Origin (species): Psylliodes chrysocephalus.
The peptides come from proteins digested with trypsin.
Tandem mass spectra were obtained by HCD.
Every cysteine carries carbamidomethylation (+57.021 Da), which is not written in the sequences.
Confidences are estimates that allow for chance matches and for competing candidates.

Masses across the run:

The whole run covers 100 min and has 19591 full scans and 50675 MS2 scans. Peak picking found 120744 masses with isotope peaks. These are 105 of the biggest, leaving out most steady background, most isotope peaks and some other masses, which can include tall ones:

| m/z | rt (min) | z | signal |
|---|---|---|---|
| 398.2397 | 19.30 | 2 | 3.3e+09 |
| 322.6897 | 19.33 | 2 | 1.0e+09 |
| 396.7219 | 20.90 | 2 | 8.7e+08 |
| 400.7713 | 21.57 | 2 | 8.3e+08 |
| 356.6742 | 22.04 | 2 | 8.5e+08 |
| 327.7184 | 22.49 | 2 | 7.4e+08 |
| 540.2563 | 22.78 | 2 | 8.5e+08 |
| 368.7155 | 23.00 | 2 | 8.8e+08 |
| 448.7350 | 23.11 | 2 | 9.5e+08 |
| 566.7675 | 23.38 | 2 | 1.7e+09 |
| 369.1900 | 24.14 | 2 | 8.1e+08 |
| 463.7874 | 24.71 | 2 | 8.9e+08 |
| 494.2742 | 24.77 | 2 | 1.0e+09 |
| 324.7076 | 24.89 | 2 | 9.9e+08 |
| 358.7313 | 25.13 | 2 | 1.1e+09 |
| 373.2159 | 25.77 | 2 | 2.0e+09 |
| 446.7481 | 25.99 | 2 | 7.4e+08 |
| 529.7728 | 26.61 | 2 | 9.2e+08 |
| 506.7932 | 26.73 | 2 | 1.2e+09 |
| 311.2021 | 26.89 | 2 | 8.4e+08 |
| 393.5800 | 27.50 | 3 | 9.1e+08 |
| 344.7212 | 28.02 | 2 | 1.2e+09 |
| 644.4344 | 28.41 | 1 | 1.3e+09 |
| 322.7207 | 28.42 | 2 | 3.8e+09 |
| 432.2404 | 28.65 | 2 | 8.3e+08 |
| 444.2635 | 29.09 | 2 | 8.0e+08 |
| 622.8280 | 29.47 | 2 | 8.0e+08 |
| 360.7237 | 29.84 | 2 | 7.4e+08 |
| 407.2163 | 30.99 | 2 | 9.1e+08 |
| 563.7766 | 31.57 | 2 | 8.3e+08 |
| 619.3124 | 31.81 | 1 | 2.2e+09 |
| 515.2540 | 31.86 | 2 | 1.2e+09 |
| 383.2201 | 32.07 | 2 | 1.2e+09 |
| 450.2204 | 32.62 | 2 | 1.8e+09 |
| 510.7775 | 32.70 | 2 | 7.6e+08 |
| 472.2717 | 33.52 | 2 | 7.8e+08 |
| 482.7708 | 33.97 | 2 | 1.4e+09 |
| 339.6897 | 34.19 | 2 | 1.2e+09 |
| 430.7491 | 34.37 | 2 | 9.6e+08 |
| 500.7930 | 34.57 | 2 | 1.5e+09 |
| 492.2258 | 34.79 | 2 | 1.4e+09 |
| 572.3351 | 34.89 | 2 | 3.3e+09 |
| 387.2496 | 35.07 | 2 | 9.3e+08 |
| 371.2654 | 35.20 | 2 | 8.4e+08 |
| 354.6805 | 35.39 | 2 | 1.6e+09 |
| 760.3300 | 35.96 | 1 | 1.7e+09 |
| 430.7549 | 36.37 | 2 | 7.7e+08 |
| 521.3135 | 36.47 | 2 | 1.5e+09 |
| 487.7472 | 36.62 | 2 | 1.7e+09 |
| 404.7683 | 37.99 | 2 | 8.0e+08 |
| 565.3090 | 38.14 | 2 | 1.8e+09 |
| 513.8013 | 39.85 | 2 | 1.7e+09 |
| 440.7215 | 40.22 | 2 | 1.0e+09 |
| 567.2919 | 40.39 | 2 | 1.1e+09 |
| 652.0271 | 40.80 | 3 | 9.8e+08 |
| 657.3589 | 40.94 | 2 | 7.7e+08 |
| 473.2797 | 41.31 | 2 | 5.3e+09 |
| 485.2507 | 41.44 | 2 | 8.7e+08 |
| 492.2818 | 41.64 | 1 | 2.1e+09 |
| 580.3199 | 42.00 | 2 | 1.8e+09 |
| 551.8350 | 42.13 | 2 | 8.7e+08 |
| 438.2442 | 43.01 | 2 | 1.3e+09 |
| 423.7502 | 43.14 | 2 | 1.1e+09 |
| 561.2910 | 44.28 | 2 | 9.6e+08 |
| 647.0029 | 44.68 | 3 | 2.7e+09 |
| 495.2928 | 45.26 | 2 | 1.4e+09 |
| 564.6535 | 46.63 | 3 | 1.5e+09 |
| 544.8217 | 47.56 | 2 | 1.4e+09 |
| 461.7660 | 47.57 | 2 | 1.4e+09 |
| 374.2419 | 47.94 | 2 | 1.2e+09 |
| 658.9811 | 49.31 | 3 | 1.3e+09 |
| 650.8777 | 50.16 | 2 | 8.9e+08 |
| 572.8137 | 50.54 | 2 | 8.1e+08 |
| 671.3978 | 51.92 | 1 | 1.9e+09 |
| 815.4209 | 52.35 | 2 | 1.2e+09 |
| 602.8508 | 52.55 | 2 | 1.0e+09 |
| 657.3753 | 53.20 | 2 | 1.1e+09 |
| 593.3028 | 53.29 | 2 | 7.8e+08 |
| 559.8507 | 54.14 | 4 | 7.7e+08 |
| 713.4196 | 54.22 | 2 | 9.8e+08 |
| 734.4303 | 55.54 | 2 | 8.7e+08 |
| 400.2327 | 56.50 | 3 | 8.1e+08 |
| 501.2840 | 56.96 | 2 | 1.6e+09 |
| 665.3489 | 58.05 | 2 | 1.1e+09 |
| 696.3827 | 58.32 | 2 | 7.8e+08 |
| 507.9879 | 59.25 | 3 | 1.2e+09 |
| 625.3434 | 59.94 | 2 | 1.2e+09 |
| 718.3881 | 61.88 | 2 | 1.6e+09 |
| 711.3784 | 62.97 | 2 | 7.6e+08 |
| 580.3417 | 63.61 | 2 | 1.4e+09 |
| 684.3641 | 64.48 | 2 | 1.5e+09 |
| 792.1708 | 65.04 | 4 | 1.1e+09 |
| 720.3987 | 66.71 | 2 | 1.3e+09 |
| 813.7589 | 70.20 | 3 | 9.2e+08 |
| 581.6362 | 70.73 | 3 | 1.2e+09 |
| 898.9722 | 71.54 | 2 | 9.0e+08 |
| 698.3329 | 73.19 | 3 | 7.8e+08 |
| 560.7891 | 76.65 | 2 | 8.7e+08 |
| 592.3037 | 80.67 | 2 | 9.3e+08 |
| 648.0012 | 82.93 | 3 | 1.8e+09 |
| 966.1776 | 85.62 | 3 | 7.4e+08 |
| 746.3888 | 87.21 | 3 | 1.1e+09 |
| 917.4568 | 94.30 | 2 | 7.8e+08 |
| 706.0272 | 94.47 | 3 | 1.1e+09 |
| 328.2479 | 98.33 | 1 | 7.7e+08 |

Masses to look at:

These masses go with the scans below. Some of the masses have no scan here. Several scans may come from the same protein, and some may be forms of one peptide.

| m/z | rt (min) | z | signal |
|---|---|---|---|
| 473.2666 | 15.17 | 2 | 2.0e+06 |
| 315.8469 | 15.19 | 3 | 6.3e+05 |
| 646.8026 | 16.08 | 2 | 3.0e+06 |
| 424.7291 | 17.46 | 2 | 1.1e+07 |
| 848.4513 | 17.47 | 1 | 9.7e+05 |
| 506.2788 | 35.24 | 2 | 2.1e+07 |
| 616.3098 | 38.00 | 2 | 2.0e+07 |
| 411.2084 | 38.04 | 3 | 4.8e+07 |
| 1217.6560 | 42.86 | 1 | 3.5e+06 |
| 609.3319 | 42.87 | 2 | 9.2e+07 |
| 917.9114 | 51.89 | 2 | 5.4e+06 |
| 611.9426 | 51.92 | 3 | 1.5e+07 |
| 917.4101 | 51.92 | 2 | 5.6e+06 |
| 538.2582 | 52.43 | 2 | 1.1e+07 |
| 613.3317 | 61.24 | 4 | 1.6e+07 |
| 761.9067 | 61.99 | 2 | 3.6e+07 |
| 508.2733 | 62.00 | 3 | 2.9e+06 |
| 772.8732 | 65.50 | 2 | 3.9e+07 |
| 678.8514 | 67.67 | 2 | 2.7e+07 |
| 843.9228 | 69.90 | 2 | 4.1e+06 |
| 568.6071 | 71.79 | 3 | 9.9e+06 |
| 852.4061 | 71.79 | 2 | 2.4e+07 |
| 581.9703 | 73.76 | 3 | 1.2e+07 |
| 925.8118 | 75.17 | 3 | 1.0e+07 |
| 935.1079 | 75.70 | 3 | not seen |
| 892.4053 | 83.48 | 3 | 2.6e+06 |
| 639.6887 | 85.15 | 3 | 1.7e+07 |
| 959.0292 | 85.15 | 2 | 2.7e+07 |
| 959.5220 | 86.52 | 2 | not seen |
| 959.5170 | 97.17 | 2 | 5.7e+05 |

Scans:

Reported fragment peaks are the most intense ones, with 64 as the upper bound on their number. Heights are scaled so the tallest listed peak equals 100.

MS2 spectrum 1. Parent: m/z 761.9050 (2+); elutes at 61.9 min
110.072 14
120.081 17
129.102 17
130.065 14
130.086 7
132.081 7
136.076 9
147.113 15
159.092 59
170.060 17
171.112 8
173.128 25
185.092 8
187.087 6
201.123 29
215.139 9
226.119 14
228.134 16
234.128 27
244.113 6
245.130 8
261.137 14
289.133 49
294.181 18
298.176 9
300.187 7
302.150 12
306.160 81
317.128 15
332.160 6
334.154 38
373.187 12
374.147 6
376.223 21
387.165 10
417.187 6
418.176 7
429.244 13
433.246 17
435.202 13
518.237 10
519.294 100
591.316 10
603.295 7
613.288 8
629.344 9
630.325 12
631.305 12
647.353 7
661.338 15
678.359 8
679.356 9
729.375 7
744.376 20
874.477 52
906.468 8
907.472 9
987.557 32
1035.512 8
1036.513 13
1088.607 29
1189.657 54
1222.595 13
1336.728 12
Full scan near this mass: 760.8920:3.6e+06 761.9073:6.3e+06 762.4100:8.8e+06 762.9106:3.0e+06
Possible peptides:
  WFTTLINQPQFK: almost certain
Source protein: Elongation factor 1-gamma (PSYICH_LOCUS10838, A0A9P0D676)
Interpreted peaks: 120.081 [imm F] | 129.102 [y1-H2O] | 130.086 [y1-NH3] | 147.113 [y1] | 159.092 [imm W] | 215.139 [TL internal] | 226.119 [QP internal] | 228.134 [IN internal] | 294.181 [y2] | 306.160 [a2] | 334.154 [b2] | 373.187 [PQF internal] | 435.202 [b3] | 518.237 [b4-H2O] | 519.294 [y4] | 630.325 [y5-NH3] | 647.353 [y5] | 874.477 [y7] | 987.557 [y8] | 1088.607 [y9] | 1189.657 [y10] | 1336.728 [y11]

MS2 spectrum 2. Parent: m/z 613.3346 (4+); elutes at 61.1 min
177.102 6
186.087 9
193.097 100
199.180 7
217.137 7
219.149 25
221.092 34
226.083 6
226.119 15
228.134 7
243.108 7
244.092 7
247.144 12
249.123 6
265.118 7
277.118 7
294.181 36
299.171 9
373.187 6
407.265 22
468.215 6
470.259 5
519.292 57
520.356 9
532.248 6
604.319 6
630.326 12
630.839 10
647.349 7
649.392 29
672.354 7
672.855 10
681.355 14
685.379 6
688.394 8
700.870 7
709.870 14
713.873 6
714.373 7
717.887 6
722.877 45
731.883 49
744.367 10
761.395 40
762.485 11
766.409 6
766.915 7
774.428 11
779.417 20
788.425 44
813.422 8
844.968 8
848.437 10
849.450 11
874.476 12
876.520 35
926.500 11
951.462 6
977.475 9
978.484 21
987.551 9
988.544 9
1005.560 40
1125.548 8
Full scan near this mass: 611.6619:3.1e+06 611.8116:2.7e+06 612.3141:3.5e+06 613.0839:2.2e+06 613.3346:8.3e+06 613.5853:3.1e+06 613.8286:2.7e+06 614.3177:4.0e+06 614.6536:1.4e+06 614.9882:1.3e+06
Possible peptides:
  KPFANVNRWFTTLINQPQFK picked at isotope +1: highly likely
Source protein: Elongation factor 1-gamma (PSYICH_LOCUS10838, A0A9P0D676)
Interpreted peaks: 294.181 [y2] | 373.187 [PQF internal] | 519.292 [y4] | 630.326 [y5-NH3] | 630.839 [b10++] | 647.349 [y5] | 672.354 [b11-H2O++] | 672.855 [b11-H2O++ iso1] | 681.355 [b11++] | 722.877 [b12-H2O++] | 731.883 [b12++] | 744.367 [y6-NH3] | 761.395 [y6] | 779.417 [b13-H2O++] | 788.425 [b13++] | 844.968 [b14++] | 874.476 [y7] | 987.551 [y8]

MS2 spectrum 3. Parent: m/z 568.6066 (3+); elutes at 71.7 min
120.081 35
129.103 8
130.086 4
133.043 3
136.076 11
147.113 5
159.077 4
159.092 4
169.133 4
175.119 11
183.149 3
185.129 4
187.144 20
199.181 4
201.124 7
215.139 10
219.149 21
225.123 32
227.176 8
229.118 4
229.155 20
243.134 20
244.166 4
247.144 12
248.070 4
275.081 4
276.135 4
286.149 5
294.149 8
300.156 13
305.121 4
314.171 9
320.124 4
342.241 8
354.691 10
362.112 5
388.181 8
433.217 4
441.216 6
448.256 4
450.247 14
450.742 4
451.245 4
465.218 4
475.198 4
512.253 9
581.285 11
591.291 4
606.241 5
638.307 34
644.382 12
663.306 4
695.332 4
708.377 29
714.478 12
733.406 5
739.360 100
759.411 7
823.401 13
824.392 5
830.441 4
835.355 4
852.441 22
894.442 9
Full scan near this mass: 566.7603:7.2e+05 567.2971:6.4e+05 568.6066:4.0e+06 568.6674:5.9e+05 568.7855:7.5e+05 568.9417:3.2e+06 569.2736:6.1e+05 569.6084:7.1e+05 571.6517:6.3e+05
Possible peptides:
  VFMSCNLITGMFQR: almost certain
Source protein: Elongation factor 1-gamma (PSYICH_LOCUS10838, A0A9P0D676)
Interpreted peaks: 120.081 [imm F] | 133.043 [imm C(cam)] | 159.077 [TG internal] | 175.119 [y1] | 187.144 [IT-CO internal] | 199.181 [LI-CO internal] | 215.139 [IT internal] | 219.149 [a2] | 227.176 [LI internal] | 247.144 [b2] | 248.070 [SC internal] | 275.081 [CN internal] | 276.135 [FQ internal] | 286.149 [y2-NH3] | 362.112 [SCN internal] | 433.217 [y3-NH3] | 450.247 [y3] | 465.218 [b4] | 475.198 [SCNL internal] | 581.285 [y4] | 638.307 [y5] | 739.360 [y6] | 835.355 [b7-NH3] | 852.441 [y7]

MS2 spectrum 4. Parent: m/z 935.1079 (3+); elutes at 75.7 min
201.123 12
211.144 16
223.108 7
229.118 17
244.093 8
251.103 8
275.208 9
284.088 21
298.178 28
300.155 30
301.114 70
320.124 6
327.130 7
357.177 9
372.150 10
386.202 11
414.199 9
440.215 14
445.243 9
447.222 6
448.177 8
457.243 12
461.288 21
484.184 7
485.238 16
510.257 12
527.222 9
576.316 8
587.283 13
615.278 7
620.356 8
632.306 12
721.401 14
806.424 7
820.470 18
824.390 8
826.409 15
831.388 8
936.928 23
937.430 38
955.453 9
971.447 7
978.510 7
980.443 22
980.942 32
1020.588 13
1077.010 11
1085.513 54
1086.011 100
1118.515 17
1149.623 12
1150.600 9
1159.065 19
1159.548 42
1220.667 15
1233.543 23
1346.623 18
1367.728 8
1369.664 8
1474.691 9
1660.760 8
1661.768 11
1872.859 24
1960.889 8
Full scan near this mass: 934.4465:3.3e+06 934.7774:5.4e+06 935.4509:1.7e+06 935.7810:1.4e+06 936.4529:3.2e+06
Possible peptides:
  GQDLAFPLSPDWQIDYESYDWKK picked at isotope +2: almost certain
Source protein: Elongation factor 1-gamma (PSYICH_LOCUS10838, A0A9P0D676)
Interpreted peaks: 201.123 [LS internal] | 211.144 [PL internal] | 223.108 [SY-CO internal] | 229.118 [DL internal] | 244.093 [QD internal] | 251.103 [SY internal] | 275.208 [y2] | 284.088 [b3-NH3] | 298.178 [PLS internal] | 300.155 [DLA internal] | 301.114 [b3] | 357.177 [QDL internal] | 386.202 [a4] | 414.199 [b4] | 445.243 [FPLS internal] | 447.222 [DLAF internal] | 457.243 [a5] | 461.288 [y3] | 485.238 [b5] | 510.257 [PLSPD internal] | 527.222 [PDWQ internal] | 576.316 [y4] | 615.278 [b6-NH3] | 632.306 [b6] | 826.409 [y6] | 936.928 [y14++] | 937.430 [y14++ iso1] | 955.453 [y7] | 971.447 [y15-H2O++] | 980.443 [y15++] | 980.942 [y15++ iso1] | 1077.010 [y17-NH3++] | 1085.513 [y17++] | 1086.011 [y17++ iso1] | 1118.515 [y8] | 1233.543 [y9] | 1346.623 [y10] | 1474.691 [y11] | 1660.760 [y12] | 1661.768 [y12 iso1] | 1872.859 [y14]

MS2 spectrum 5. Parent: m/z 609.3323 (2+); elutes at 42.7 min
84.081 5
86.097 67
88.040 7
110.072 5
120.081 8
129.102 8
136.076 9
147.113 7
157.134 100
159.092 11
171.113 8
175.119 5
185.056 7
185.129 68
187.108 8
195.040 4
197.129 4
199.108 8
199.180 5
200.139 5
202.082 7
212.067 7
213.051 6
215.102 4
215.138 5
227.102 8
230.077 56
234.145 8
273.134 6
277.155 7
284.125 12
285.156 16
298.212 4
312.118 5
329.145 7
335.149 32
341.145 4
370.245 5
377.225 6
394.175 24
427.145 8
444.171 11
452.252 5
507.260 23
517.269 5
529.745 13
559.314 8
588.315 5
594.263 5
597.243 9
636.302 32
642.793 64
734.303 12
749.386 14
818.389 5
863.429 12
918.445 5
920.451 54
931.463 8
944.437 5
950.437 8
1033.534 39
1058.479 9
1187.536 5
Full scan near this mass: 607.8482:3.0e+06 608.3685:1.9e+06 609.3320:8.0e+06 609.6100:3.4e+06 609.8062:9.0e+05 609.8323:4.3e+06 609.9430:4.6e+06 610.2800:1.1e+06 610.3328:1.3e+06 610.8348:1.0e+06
Possible peptides:
  AILGNIELCSK: almost certain
Source protein: Elongation factor 1-gamma (PSYICH_LOCUS10838, A0A9P0D676)
Interpreted peaks: 84.081 [imm K-NH3] | 86.097 [imm L/I] | 129.102 [y1-H2O] | 147.113 [y1] | 157.134 [a2] | 171.113 [LG internal] | 185.129 [b2] | 234.145 [y2] | 285.156 [LGN internal] | 298.212 [b3] | 394.175 [y3] | 452.252 [b5-NH3] | 507.260 [y4] | 517.269 [y9++] | 636.302 [y5] | 749.386 [y6] | 863.429 [y7] | 920.451 [y8] | 1033.534 [y9]
Probably co-isolated: DNVDVPEGGPIHFDCR, 3+, precursor 609.61. Ions: 175.119 [y1] | 230.077 [b2] | 329.145 [b3] | 335.149 [y2] | 444.171 [b4] | 597.243 [y4] | 734.303 [y5] | 944.437 [y7] | 1058.479 [y9]

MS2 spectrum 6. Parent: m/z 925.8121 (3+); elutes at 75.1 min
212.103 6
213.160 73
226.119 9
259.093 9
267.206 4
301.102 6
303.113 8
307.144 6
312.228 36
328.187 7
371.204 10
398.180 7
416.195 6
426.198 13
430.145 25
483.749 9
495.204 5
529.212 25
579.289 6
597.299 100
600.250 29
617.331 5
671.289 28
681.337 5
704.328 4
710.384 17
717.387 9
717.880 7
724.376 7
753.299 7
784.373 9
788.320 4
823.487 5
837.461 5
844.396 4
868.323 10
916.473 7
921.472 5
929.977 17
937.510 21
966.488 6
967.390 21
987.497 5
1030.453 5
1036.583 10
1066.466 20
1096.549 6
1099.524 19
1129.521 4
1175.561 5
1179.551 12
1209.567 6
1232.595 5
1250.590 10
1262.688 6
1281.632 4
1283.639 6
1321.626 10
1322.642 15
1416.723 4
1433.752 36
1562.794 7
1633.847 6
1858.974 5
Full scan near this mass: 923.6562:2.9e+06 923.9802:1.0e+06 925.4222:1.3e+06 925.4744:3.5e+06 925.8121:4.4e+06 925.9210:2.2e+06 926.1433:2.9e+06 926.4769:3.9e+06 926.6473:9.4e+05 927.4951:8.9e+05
Possible peptides:
  IVVIDFDNPQAEPNWVNLIPEHSK picked at isotope +1: almost certain
Source protein: Prolyl endopeptidase (PSYICH_LOCUS4274, A0A9P0CJ77)
Interpreted peaks: 212.103 [NP internal] | 213.160 [b2] | 226.119 [PQ internal] | 312.228 [b3] | 328.187 [VID internal] | 371.204 [y3] | 398.180 [PNW internal] | 426.198 [PQAE internal] | 579.289 [y5-H2O] | 597.299 [y5] | 710.384 [y6] | 717.387 [y12++] | 724.376 [PNWVNL internal] | 916.473 [b8] | 921.472 [y16-NH3++] | 929.977 [y16++] | 937.510 [y8] | 1036.583 [y9] | 1175.561 [y20++] | 1281.632 [y22++] | 1416.723 [y12-NH3] | 1433.752 [y12] | 1562.794 [y13] | 1633.847 [y14]

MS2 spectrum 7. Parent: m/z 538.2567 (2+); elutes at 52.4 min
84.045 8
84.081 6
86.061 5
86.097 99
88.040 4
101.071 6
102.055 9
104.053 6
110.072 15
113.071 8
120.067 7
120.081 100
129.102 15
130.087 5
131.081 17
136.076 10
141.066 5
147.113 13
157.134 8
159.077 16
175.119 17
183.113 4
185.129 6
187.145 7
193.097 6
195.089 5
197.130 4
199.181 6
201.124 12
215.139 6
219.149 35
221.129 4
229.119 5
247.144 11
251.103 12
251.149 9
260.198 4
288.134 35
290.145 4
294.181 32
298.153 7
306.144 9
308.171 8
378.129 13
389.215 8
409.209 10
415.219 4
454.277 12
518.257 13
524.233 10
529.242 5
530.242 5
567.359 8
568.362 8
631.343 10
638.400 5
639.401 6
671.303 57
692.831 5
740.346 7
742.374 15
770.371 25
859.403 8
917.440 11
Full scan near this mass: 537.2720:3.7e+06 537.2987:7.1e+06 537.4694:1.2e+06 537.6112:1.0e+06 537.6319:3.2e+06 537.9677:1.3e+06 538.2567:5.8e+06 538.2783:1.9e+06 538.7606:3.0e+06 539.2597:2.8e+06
Possible peptides:
  GTFVFDDFK: almost certain
Source protein: Elongation factor 1-gamma (PSYICH_LOCUS10838, A0A9P0D676)
Interpreted peaks: 84.081 [imm K-NH3] | 88.040 [imm D] | 120.081 [imm F] | 129.102 [y1-H2O] | 130.087 [y1-NH3] | 131.081 [a2] | 141.066 [b2-H2O] | 147.113 [y1] | 159.077 [b2] | 219.149 [FV-CO internal] | 247.144 [FV internal] | 288.134 [b3-H2O] | 294.181 [y2] | 306.144 [b3] | 378.129 [FDD internal] | 409.209 [y3] | 524.233 [y4] | 671.303 [y5] | 770.371 [y6] | 917.440 [y7]
Probably co-isolated: DYIHITDLAIGHLK, 3+, precursor 536.96. Ions: 260.198 [y2] | 454.277 [y4] | 529.242 [b4] | 567.359 [y5] | 638.400 [y6]

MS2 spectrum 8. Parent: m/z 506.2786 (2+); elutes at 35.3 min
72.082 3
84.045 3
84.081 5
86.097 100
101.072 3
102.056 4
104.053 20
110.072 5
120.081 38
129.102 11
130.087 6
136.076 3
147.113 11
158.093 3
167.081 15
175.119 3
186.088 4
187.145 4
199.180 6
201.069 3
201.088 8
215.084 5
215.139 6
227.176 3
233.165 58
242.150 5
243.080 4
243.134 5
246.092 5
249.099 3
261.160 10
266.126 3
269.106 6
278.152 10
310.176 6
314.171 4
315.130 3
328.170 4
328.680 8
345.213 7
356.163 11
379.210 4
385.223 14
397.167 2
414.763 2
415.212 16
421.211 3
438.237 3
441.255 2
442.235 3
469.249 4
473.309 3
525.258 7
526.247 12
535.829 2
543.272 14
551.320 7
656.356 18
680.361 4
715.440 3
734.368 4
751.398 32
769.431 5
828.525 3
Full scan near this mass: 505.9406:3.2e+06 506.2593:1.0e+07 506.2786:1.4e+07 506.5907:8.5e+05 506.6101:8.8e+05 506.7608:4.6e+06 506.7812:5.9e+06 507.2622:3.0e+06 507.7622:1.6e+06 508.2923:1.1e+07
Possible peptides:
  FIAELQYK: almost certain
Source protein: Prolyl endopeptidase (PSYICH_LOCUS4274, A0A9P0CJ77)
Interpreted peaks: 84.045 [imm E-H2O] | 84.081 [imm K-NH3] | 86.097 [imm L/I] | 101.072 [imm Q] | 102.056 [imm E] | 120.081 [imm F] | 129.102 [y1-H2O] | 130.087 [y1-NH3] | 136.076 [imm Y] | 147.113 [y1] | 201.088 [AE internal] | 215.139 [EL-CO internal] | 233.165 [a2] | 242.150 [LQ internal] | 243.134 [EL internal] | 261.160 [b2] | 310.176 [y2] | 314.171 [IAE internal] | 421.211 [y3-NH3] | 438.237 [y3] | 551.320 [y4] | 680.361 [y5] | 734.368 [y6-NH3] | 751.398 [y6]
Probably co-isolated: MNAEIEIELKPTK, 3+, precursor 505.94. Ions: 246.092 [b2] | 345.213 [y3] | 473.309 [y4] | 715.440 [y6] | 828.525 [y7]

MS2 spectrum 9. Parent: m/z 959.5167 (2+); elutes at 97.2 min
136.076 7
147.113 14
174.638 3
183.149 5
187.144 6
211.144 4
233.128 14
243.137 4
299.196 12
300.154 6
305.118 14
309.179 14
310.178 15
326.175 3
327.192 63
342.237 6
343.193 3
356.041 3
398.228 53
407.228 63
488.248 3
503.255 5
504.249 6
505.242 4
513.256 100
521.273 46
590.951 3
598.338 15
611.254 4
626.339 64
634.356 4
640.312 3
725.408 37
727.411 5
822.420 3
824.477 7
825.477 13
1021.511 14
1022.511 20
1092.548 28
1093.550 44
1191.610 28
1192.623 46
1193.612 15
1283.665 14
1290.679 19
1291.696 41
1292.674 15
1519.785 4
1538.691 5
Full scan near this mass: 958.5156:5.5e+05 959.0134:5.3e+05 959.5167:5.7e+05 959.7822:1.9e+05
Possible peptides:
  LTLADIVVACN[+0.9840]LLNPYK: highly likely
Source protein: Elongation factor 1-gamma (PSYICH_LOCUS10838, A0A9P0D676)
Interpreted peaks: 136.076 [imm Y] | 147.113 [y1] | 187.144 [a2] | 300.154 [LAD internal] | 310.178 [y2] | 407.228 [y3] | 504.249 [y4-NH3] | 521.273 [y4] | 634.356 [y5] | 1022.511 [y8] | 1093.550 [y9] | 1192.623 [y10] | 1291.696 [y11] | 1519.785 [y13]

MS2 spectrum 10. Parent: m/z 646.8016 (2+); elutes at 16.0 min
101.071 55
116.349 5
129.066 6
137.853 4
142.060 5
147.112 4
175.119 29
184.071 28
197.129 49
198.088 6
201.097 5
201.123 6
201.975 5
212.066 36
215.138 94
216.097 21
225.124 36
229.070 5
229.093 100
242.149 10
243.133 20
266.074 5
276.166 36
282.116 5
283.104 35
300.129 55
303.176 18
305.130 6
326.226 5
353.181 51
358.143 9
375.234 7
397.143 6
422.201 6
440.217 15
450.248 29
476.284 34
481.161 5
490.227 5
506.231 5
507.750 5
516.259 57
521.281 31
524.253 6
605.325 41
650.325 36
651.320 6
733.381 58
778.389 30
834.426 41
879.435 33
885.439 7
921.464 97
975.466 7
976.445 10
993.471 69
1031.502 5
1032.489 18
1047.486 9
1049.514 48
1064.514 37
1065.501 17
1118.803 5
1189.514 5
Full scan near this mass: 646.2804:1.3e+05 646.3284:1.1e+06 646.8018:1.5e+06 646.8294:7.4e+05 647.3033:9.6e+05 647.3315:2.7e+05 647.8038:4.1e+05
Possible peptides:
  NNANTQEAFQR: almost certain
Source protein: Elongation factor 1-gamma (PSYICH_LOCUS10838, A0A9P0D676)
Interpreted peaks: 101.071 [imm Q] | 175.119 [y1] | 201.097 [a2] | 212.066 [b2-NH3] | 229.093 [b2] | 282.116 [b3-H2O] | 283.104 [b3-NH3] | 300.129 [b3] | 303.176 [y2] | 397.143 [b4-NH3] | 440.217 [y7++] | 450.248 [y3] | 521.281 [y4] | 524.253 [y9-NH3++] | 650.325 [y5] | 778.389 [y6] | 879.435 [y7] | 975.466 [y8-H2O] | 976.445 [y8-NH3] | 993.471 [y8] | 1047.486 [y9-NH3] | 1064.514 [y9]

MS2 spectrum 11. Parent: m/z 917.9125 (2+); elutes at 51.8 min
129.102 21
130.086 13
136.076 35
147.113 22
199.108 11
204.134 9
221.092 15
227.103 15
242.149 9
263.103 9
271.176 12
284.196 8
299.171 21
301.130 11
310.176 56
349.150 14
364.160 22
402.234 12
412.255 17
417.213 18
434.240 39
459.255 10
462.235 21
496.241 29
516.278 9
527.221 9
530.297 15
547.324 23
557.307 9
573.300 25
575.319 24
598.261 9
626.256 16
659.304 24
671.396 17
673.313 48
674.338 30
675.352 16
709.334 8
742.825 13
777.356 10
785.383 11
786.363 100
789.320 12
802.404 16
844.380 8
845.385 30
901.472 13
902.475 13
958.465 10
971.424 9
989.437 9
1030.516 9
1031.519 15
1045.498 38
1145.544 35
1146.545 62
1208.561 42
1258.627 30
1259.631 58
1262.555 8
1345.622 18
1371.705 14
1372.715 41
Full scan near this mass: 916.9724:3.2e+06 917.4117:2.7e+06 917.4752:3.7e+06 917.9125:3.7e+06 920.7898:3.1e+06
Possible peptides:
  FDPEHYSIWYGEYK picked at isotope +1: almost certain
Source protein: Elongation factor 1-gamma (PSYICH_LOCUS10838, A0A9P0D676)
Interpreted peaks: 129.102 [y1-H2O] | 130.086 [y1-NH3] | 136.076 [imm Y] | 147.113 [y1] | 263.103 [b2] | 310.176 [y2] | 364.160 [PEH internal] | 496.241 [y4] | 527.221 [PEHY internal] | 598.261 [a5] | 626.256 [b5] | 659.304 [y5] | 673.313 [y10++] | 777.356 [y12-H2O++] | 786.363 [y12++] | 789.320 [b6] | 845.385 [y6] | 958.465 [y7] | 971.424 [b8-H2O] | 989.437 [b8] | 1045.498 [y8] | 1208.561 [y9] | 1345.622 [y10]

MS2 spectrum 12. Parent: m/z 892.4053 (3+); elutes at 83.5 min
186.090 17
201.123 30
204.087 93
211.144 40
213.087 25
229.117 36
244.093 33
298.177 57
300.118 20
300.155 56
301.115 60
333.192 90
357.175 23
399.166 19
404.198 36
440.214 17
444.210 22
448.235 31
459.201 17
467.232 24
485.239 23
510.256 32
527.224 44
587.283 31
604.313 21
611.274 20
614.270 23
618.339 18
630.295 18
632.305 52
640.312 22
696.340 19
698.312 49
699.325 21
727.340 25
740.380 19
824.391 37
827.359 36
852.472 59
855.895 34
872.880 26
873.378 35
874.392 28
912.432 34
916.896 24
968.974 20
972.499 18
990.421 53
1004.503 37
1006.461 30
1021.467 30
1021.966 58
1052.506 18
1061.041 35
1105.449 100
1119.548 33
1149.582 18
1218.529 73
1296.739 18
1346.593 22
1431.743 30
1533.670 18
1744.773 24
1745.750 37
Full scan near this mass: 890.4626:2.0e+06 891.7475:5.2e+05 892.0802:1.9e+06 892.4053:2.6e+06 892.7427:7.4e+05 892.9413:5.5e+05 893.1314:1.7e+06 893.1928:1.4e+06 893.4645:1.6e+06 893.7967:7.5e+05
Possible peptides:
  GQDLAFPLSPDWQ[+0.9840]IDYESYDWK picked at isotope +1: about even
  GQDLAFPLSPDWQIDYESYDWK picked at isotope +2: less likely
The extra dalton could be deamidation or an isotope peak.
Source protein: Elongation factor 1-gamma (PSYICH_LOCUS10838, A0A9P0D676)
Interpreted peaks (top candidate): 186.090 [b2] | 298.177 [PLS internal] | 300.118 [SPD internal] | 300.155 [DLA internal] | 301.115 [b3] | 333.192 [y2] | 357.175 [QDL internal] | 399.166 [PDW internal] | 467.232 [b5-H2O] | 485.239 [b5] | 510.256 [PLSPD internal] | 604.313 [a6] | 611.274 [y4] | 632.305 [b6] | 696.340 [PLSPDW internal] | 698.312 [y5] | 827.359 [y6] | 873.378 [y13++] | 912.432 [b9-NH3] | 916.896 [y14++] | 990.421 [y7] | 1021.966 [y16++] | 1105.449 [y8] | 1218.529 [y9] | 1533.670 [y11] | 1745.750 [y13]

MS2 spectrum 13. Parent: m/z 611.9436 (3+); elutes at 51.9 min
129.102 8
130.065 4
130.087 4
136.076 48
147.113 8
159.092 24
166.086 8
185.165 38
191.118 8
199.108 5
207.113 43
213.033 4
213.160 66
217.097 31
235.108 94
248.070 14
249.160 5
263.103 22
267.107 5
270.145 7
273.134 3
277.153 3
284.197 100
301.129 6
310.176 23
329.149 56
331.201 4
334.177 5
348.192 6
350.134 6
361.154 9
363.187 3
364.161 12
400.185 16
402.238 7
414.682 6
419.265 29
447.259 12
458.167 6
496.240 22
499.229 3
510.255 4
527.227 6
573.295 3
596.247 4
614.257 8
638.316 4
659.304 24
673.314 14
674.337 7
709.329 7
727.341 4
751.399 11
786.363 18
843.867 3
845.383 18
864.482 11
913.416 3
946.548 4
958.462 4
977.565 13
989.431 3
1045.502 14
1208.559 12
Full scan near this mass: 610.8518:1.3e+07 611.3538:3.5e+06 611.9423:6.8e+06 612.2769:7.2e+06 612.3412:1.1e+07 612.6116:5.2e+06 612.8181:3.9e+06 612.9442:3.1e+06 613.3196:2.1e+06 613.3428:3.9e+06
Possible peptides:
  FDPEHYSIWYGEYK: almost certain
Source protein: Elongation factor 1-gamma (PSYICH_LOCUS10838, A0A9P0D676)
Interpreted peaks: 129.102 [y1-H2O] | 130.087 [y1-NH3] | 136.076 [imm Y] | 147.113 [y1] | 159.092 [imm W] | 235.108 [a2] | 263.103 [b2] | 310.176 [y2] | 350.134 [YGE internal] | 364.161 [PEH internal] | 414.682 [y6-NH3++] | 496.240 [y4] | 527.227 [PEHY internal] | 614.257 [PEHYS internal] | 659.304 [y5] | 673.314 [y10++] | 727.341 [PEHYSI internal] | 786.363 [y12++] | 845.383 [y6] | 958.462 [y7] | 989.431 [b8] | 1045.502 [y8] | 1208.559 [y9]

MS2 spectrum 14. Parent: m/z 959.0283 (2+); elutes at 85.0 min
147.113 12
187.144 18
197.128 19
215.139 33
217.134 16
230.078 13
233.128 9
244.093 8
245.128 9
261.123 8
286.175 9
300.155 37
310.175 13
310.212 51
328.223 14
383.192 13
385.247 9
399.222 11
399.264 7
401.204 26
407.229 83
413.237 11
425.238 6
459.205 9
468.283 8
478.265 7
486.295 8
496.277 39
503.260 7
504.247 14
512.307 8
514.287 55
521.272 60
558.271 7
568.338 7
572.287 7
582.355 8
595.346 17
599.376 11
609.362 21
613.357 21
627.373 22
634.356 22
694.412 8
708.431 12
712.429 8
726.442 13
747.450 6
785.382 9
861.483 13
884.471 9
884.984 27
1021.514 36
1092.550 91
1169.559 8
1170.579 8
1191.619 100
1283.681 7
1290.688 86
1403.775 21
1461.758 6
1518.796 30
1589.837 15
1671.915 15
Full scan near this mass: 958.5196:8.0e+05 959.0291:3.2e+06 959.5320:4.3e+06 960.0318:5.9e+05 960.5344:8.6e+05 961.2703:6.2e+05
Against scan 9, this peptide measures about 0.98 Da lighter. The peaks in common include that scan's y1, y2, y3, y4 and y5. Moved by the same mass: scan 9's y8 to 1021.514, y9 to 1092.550, y10 to 1191.619, y13 to 1518.796.
Possible peptides:
  LTLADIVVACNLLNPYK: almost certain
Source protein: Elongation factor 1-gamma (PSYICH_LOCUS10838, A0A9P0D676)
Interpreted peaks: 147.113 [y1] | 187.144 [a2] | 197.128 [b2-H2O] | 215.139 [b2] | 233.128 [PY-CO internal] | 261.123 [PY internal] | 286.175 [TLA internal] | 300.155 [LAD internal] | 310.175 [y2] | 310.212 [b3-H2O] | 328.223 [b3] | 399.222 [ADIV internal] | 399.264 [b4] | 401.204 [TLAD internal] | 407.229 [y3] | 413.237 [LADI internal] | 459.205 [ACNL internal] | 486.295 [a5] | 496.277 [b5-H2O] | 503.260 [y4-H2O] | 504.247 [y4-NH3] | 514.287 [b5] | 521.272 [y4] | 599.376 [a6] | 609.362 [b6-H2O] | 627.373 [b6] | 634.356 [y5] | 708.431 [b7-H2O] | 726.442 [b7] | 861.483 [y7] | 1021.514 [y8] | 1092.550 [y9] | 1191.619 [y10] | 1290.688 [y11] | 1403.775 [y12] | 1518.796 [y13] | 1589.837 [y14]

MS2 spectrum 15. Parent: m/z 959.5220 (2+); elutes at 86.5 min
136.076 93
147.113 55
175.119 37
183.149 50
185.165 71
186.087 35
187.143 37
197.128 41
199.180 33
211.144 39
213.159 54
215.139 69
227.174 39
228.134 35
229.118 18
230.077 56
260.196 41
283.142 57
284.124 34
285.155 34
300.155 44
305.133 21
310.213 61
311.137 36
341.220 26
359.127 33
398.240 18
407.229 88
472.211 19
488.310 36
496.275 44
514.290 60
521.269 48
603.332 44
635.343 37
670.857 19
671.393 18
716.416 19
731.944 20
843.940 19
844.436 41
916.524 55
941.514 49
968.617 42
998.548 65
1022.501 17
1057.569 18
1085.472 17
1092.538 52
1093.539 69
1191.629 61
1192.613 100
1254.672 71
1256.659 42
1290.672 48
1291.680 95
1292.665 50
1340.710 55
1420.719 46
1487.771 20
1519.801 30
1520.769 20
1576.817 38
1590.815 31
Possible peptides:
  LTLADIVVACNLLN[+0.9840]PYK: about even
  LTLADIVVACN[+0.9840]LLNPYK: less likely
The peaks do not settle the modification site.
Source protein: Elongation factor 1-gamma (PSYICH_LOCUS10838, A0A9P0D676), if the peptide is right
Interpreted peaks (top candidate): 136.076 [imm Y] | 147.113 [y1] | 187.143 [a2] | 197.128 [b2-H2O] | 215.139 [b2] | 300.155 [LAD internal] | 310.213 [b3-H2O] | 341.220 [NLL internal] | 407.229 [y3] | 496.275 [b5-H2O] | 514.290 [b5] | 635.343 [y5] | 843.940 [y15-NH3++] | 1022.501 [y8] | 1093.539 [y9] | 1192.613 [y10] | 1291.680 [y11] | 1519.801 [y13] | 1590.815 [y14]

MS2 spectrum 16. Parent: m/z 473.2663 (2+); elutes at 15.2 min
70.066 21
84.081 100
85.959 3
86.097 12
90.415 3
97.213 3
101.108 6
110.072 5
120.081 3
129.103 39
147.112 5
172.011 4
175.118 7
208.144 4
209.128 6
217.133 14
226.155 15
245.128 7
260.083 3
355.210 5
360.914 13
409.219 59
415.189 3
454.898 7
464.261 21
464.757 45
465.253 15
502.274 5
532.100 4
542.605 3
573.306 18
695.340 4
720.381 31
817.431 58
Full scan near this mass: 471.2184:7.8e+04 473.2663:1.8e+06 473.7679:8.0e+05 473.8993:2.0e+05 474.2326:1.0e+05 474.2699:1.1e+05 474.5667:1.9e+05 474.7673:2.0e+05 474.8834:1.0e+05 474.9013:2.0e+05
Possible peptides:
  KPFANVNR: almost certain
Source protein: Elongation factor 1-gamma (PSYICH_LOCUS10838, A0A9P0D676)
Interpreted peaks: 70.066 [imm P] | 84.081 [imm K-NH3] | 101.108 [a1] | 120.081 [imm F] | 175.118 [y1] | 208.144 [b2-H2O] | 209.128 [b2-NH3] | 217.133 [PF-CO internal] | 226.155 [b2] | 245.128 [PF internal] | 355.210 [b3-H2O] | 409.219 [y7++] | 464.261 [precursor-H2O++] | 464.757 [precursor-NH3++] | 502.274 [y4] | 573.306 [y5] | 720.381 [y6] | 817.431 [y7]

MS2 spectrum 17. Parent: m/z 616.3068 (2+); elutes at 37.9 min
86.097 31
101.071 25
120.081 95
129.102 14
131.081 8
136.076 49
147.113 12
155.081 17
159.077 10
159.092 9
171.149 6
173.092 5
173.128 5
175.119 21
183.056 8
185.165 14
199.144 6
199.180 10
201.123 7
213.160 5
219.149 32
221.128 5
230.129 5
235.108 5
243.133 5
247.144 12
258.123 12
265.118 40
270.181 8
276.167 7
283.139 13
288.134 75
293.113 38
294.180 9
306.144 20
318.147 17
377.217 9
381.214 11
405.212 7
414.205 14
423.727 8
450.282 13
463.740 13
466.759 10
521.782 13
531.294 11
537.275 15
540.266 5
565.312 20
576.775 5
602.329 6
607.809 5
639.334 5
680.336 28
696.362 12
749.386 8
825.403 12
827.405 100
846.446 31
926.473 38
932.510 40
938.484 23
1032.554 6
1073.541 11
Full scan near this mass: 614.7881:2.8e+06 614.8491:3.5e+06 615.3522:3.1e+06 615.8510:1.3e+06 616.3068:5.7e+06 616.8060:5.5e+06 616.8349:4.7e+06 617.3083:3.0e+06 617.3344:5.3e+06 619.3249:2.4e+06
Against scan 7, the neutral mass is about 156.10 Da heavier. Shared peaks include that scan's b2 and b3. Moved by the same mass: scan 7's y2 to 450.282 (y3 here), y3 to 565.312 (y4 here), y4 to 680.336 (y5 here), y5 to 827.405 (y6 here), y6 to 926.473 (y7 here).
Possible peptides:
  GTFVFDDFKR: almost certain
Source protein: Elongation factor 1-gamma (PSYICH_LOCUS10838, A0A9P0D676)
Interpreted peaks: 120.081 [imm F] | 131.081 [a2] | 159.077 [b2] | 175.119 [y1] | 219.149 [FV-CO internal] | 247.144 [FV internal] | 288.134 [b3-H2O] | 306.144 [b3] | 377.217 [a4] | 405.212 [b4] | 414.205 [y6++] | 450.282 [y3] | 463.740 [y7++] | 537.275 [y8++] | 565.312 [y4] | 680.336 [y5] | 827.405 [y6] | 926.473 [y7] | 1073.541 [y8]

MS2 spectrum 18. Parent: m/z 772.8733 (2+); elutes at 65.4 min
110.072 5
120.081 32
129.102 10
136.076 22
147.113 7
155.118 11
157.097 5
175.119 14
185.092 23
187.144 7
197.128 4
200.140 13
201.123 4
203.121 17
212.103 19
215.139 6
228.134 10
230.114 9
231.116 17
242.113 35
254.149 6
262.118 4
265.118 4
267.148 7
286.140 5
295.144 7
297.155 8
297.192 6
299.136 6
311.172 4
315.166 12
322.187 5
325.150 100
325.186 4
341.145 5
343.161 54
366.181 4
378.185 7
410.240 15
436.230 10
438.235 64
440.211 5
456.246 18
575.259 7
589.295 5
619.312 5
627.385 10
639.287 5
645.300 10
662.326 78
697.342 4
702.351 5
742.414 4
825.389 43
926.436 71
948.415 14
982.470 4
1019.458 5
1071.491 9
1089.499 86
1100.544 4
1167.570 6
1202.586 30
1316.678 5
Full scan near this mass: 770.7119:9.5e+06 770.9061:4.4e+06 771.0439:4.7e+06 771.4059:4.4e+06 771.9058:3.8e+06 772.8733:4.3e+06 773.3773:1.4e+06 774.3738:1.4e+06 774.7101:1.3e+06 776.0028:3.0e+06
Possible peptides:
  [+42.0106]-AAGTLYTYPENFR: almost certain
Source protein: Elongation factor 1-gamma (PSYICH_LOCUS10838, A0A9P0D676)
Interpreted peaks: 120.081 [imm F] | 136.076 [imm Y] | 157.097 [a2] | 175.119 [y1] | 185.092 [b2] | 187.144 [TL-CO internal] | 197.128 [TL-H2O internal] | 212.103 [AGT-H2O internal] | 215.139 [TL internal] | 230.114 [AGT internal] | 242.113 [b3] | 262.118 [NF internal] | 265.118 [YT internal] | 315.166 [a4] | 322.187 [y2] | 325.150 [b4-H2O] | 341.145 [PEN internal] | 343.161 [b4] | 436.230 [y3] | 438.235 [b5-H2O] | 456.246 [b5] | 619.312 [b6] | 645.300 [y5-NH3] | 662.326 [y5] | 702.351 [b7-H2O] | 825.389 [y6] | 926.436 [y7] | 1071.491 [y8-H2O] | 1089.499 [y8] | 1202.586 [y9]

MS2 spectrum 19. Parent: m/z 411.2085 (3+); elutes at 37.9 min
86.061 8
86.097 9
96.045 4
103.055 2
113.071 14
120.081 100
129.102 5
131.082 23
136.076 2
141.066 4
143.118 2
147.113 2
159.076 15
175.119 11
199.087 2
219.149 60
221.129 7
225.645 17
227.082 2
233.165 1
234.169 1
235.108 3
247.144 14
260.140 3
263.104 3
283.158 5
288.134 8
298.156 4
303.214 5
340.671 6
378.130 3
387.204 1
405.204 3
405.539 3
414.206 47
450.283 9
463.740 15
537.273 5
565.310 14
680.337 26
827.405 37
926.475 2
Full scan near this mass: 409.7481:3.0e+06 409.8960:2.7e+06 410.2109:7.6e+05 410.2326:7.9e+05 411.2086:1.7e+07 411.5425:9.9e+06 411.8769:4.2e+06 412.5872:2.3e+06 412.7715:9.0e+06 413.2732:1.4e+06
The same neutral mass as scan 17, in a different charge state and at about the same time. Shared peaks include that scan's y3, y4, y5, y6, y6++, y7, y7++ and y8++.
Possible peptides:
  GTFVFDDFKR: almost certain
Source protein: Elongation factor 1-gamma (PSYICH_LOCUS10838, A0A9P0D676)
Interpreted peaks: 120.081 [imm F] | 131.082 [a2] | 141.066 [b2-H2O] | 159.076 [b2] | 175.119 [y1] | 219.149 [FV-CO internal] | 225.645 [y3++] | 235.108 [FD-CO internal] | 247.144 [FV internal] | 263.104 [FD internal] | 283.158 [y4++] | 288.134 [b3-H2O] | 303.214 [y2] | 340.671 [y5++] | 378.130 [FDD internal] | 387.204 [b4-H2O] | 405.204 [precursor-H2O+++] | 405.539 [precursor-H2O+++ iso1] | 414.206 [y6++] | 450.283 [y3] | 463.740 [y7++] | 537.273 [y8++] | 565.310 [y4] | 680.337 [y5] | 827.405 [y6] | 926.475 [y7]

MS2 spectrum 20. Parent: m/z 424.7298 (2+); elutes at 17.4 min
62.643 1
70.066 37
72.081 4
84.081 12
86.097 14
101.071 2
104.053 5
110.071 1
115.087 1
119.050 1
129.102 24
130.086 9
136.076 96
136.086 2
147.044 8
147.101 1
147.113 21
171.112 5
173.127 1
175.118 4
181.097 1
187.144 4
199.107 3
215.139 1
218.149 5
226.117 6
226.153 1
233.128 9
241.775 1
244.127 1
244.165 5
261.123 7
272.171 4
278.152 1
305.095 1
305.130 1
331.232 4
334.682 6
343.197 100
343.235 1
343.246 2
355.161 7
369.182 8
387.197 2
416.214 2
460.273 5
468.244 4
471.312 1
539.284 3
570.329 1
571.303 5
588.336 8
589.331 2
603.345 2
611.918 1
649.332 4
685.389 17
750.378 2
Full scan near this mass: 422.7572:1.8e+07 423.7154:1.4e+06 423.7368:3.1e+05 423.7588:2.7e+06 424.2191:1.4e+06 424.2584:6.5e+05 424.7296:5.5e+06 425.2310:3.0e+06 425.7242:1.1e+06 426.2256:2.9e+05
Possible peptides:
  YPQELAK: almost certain
Source protein: Elongation factor 1-gamma (PSYICH_LOCUS10838, A0A9P0D676)
Interpreted peaks: 70.066 [imm P] | 84.081 [imm K-NH3] | 86.097 [imm L/I] | 101.071 [imm Q] | 129.102 [y1-H2O] | 130.086 [y1-NH3] | 136.076 [imm Y] | 147.113 [y1] | 218.149 [y2] | 226.117 [PQ internal] | 233.128 [a2] | 261.123 [b2] | 331.232 [y3] | 334.682 [y6-NH3++] | 343.197 [y6++] | 355.161 [PQE internal] | 416.214 [precursor-NH3++] | 460.273 [y4] | 468.244 [PQEL internal] | 539.284 [PQELA internal] | 570.329 [y5-H2O] | 571.303 [y5-NH3] | 588.336 [y5] | 685.389 [y6]

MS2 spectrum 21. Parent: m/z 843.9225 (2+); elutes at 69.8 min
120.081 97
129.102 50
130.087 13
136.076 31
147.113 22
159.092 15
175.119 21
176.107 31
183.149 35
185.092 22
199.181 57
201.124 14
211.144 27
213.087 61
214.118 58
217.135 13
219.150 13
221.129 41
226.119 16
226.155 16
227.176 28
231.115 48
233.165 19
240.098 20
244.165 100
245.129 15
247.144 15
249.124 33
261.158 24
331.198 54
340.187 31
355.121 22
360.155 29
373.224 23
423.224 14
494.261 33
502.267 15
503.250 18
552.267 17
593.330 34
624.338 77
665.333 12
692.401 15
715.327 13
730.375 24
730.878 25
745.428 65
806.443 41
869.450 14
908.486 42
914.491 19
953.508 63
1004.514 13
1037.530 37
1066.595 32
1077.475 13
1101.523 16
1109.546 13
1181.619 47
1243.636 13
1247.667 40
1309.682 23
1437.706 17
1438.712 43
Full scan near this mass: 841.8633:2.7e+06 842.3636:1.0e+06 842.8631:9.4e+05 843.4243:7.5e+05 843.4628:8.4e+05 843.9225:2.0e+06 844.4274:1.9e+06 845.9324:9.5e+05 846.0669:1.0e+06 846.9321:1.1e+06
Possible peptides:
  FTEQDLFNVVYSPK: almost certain
Source protein: 39S ribosomal protein L41, mitochondrial (PSYICH_LOCUS11456, A0A9P0GH24)
Interpreted peaks: 120.081 [imm F] | 129.102 [y1-H2O] | 130.087 [y1-NH3] | 136.076 [imm Y] | 147.113 [y1] | 185.092 [SP internal] | 214.118 [NV internal] | 221.129 [a2] | 226.155 [y2-H2O] | 231.115 [b2-H2O] | 233.165 [LF-CO internal] | 244.165 [y2] | 249.124 [b2] | 261.158 [LF internal] | 331.198 [y3] | 360.155 [b3-H2O] | 494.261 [y4] | 593.330 [y5] | 692.401 [y6] | 806.443 [y7] | 953.508 [y8] | 1066.595 [y9] | 1181.619 [y10] | 1309.682 [y11] | 1438.712 [y12]

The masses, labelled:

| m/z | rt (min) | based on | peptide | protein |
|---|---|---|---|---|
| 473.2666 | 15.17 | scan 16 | KPFANVNR | Elongation factor 1-gamma (A0A9P0D676) |
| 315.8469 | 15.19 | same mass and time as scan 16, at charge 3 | KPFANVNR | Elongation factor 1-gamma (A0A9P0D676) |
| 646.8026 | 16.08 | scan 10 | NNANTQEAFQR | Elongation factor 1-gamma (A0A9P0D676) |
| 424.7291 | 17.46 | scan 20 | YPQELAK | Elongation factor 1-gamma (A0A9P0D676) |
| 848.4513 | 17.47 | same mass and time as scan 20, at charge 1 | YPQELAK | Elongation factor 1-gamma (A0A9P0D676) |
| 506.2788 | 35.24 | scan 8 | FIAELQYK | Prolyl endopeptidase (A0A9P0CJ77) |
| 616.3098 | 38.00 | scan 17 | GTFVFDDFKR | Elongation factor 1-gamma (A0A9P0D676) |
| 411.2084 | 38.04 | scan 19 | GTFVFDDFKR | Elongation factor 1-gamma (A0A9P0D676) |
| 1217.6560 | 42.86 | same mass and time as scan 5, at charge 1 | AILGNIELCSK | Elongation factor 1-gamma (A0A9P0D676) |
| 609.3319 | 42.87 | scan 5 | AILGNIELCSK | Elongation factor 1-gamma (A0A9P0D676) |
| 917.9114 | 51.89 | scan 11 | FDPEHYSIWYGEYK picked at isotope +1 | Elongation factor 1-gamma (A0A9P0D676) |
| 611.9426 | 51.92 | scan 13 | FDPEHYSIWYGEYK | Elongation factor 1-gamma (A0A9P0D676) |
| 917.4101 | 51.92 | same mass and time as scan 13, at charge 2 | FDPEHYSIWYGEYK | Elongation factor 1-gamma (A0A9P0D676) |
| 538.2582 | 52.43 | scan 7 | GTFVFDDFK | Elongation factor 1-gamma (A0A9P0D676) |
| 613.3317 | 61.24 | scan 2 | KPFANVNRWFTTLINQPQFK picked at isotope +1 | Elongation factor 1-gamma (A0A9P0D676) |
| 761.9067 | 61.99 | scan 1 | WFTTLINQPQFK | Elongation factor 1-gamma (A0A9P0D676) |
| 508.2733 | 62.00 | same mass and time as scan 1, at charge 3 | WFTTLINQPQFK | Elongation factor 1-gamma (A0A9P0D676) |
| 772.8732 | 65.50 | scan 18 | [+42.0106]-AAGTLYTYPENFR | Elongation factor 1-gamma (A0A9P0D676) |
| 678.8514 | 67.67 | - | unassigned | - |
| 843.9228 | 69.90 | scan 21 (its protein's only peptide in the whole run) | FTEQDLFNVVYSPK | 39S ribosomal protein L41, mitochondrial (A0A9P0GH24) (rests on one peptide) |
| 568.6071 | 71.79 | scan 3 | VFMSCNLITGMFQR | Elongation factor 1-gamma (A0A9P0D676) |
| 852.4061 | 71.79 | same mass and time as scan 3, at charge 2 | VFMSCNLITGMFQR | Elongation factor 1-gamma (A0A9P0D676) |
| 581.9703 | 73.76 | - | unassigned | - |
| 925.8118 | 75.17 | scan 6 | IVVIDFDNPQAEPNWVNLIPEHSK picked at isotope +1 | Prolyl endopeptidase (A0A9P0CJ77) |
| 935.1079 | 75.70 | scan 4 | GQDLAFPLSPDWQIDYESYDWKK picked at isotope +2 | Elongation factor 1-gamma (A0A9P0D676) |
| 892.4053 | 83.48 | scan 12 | GQDLAFPLSPDWQ[+0.9840]IDYESYDWK picked at isotope +1 (uncertain) | Elongation factor 1-gamma (A0A9P0D676) |
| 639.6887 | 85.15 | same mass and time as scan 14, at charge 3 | LTLADIVVACNLLNPYK | Elongation factor 1-gamma (A0A9P0D676) |
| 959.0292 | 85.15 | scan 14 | LTLADIVVACNLLNPYK | Elongation factor 1-gamma (A0A9P0D676) |
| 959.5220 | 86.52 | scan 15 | LTLADIVVACNLLN[+0.9840]PYK (only a guess) | Elongation factor 1-gamma (A0A9P0D676), if the peptide is right |
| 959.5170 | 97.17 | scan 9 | LTLADIVVACN[+0.9840]LLNPYK | Elongation factor 1-gamma (A0A9P0D676) |

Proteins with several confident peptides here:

- Scans 1, 2, 3, 4, 5, 7, 9, 10, 11, 12, 13, 14, 16, 17, 18, 19 and 20: 14 peptides of Elongation factor 1-gamma (PSYICH_LOCUS10838, A0A9P0D676). These scans cover residues 2-14, 120-130, 157-173, 182-212, 279-288, 306-340 and 371-393 of its 428 residues. Scan 15 may belong here too.
- Scans 6 and 8: 2 peptides of Prolyl endopeptidase (PSYICH_LOCUS4274, A0A9P0CJ77). These scans cover residues 327-350 and 667-674 of its 725 residues.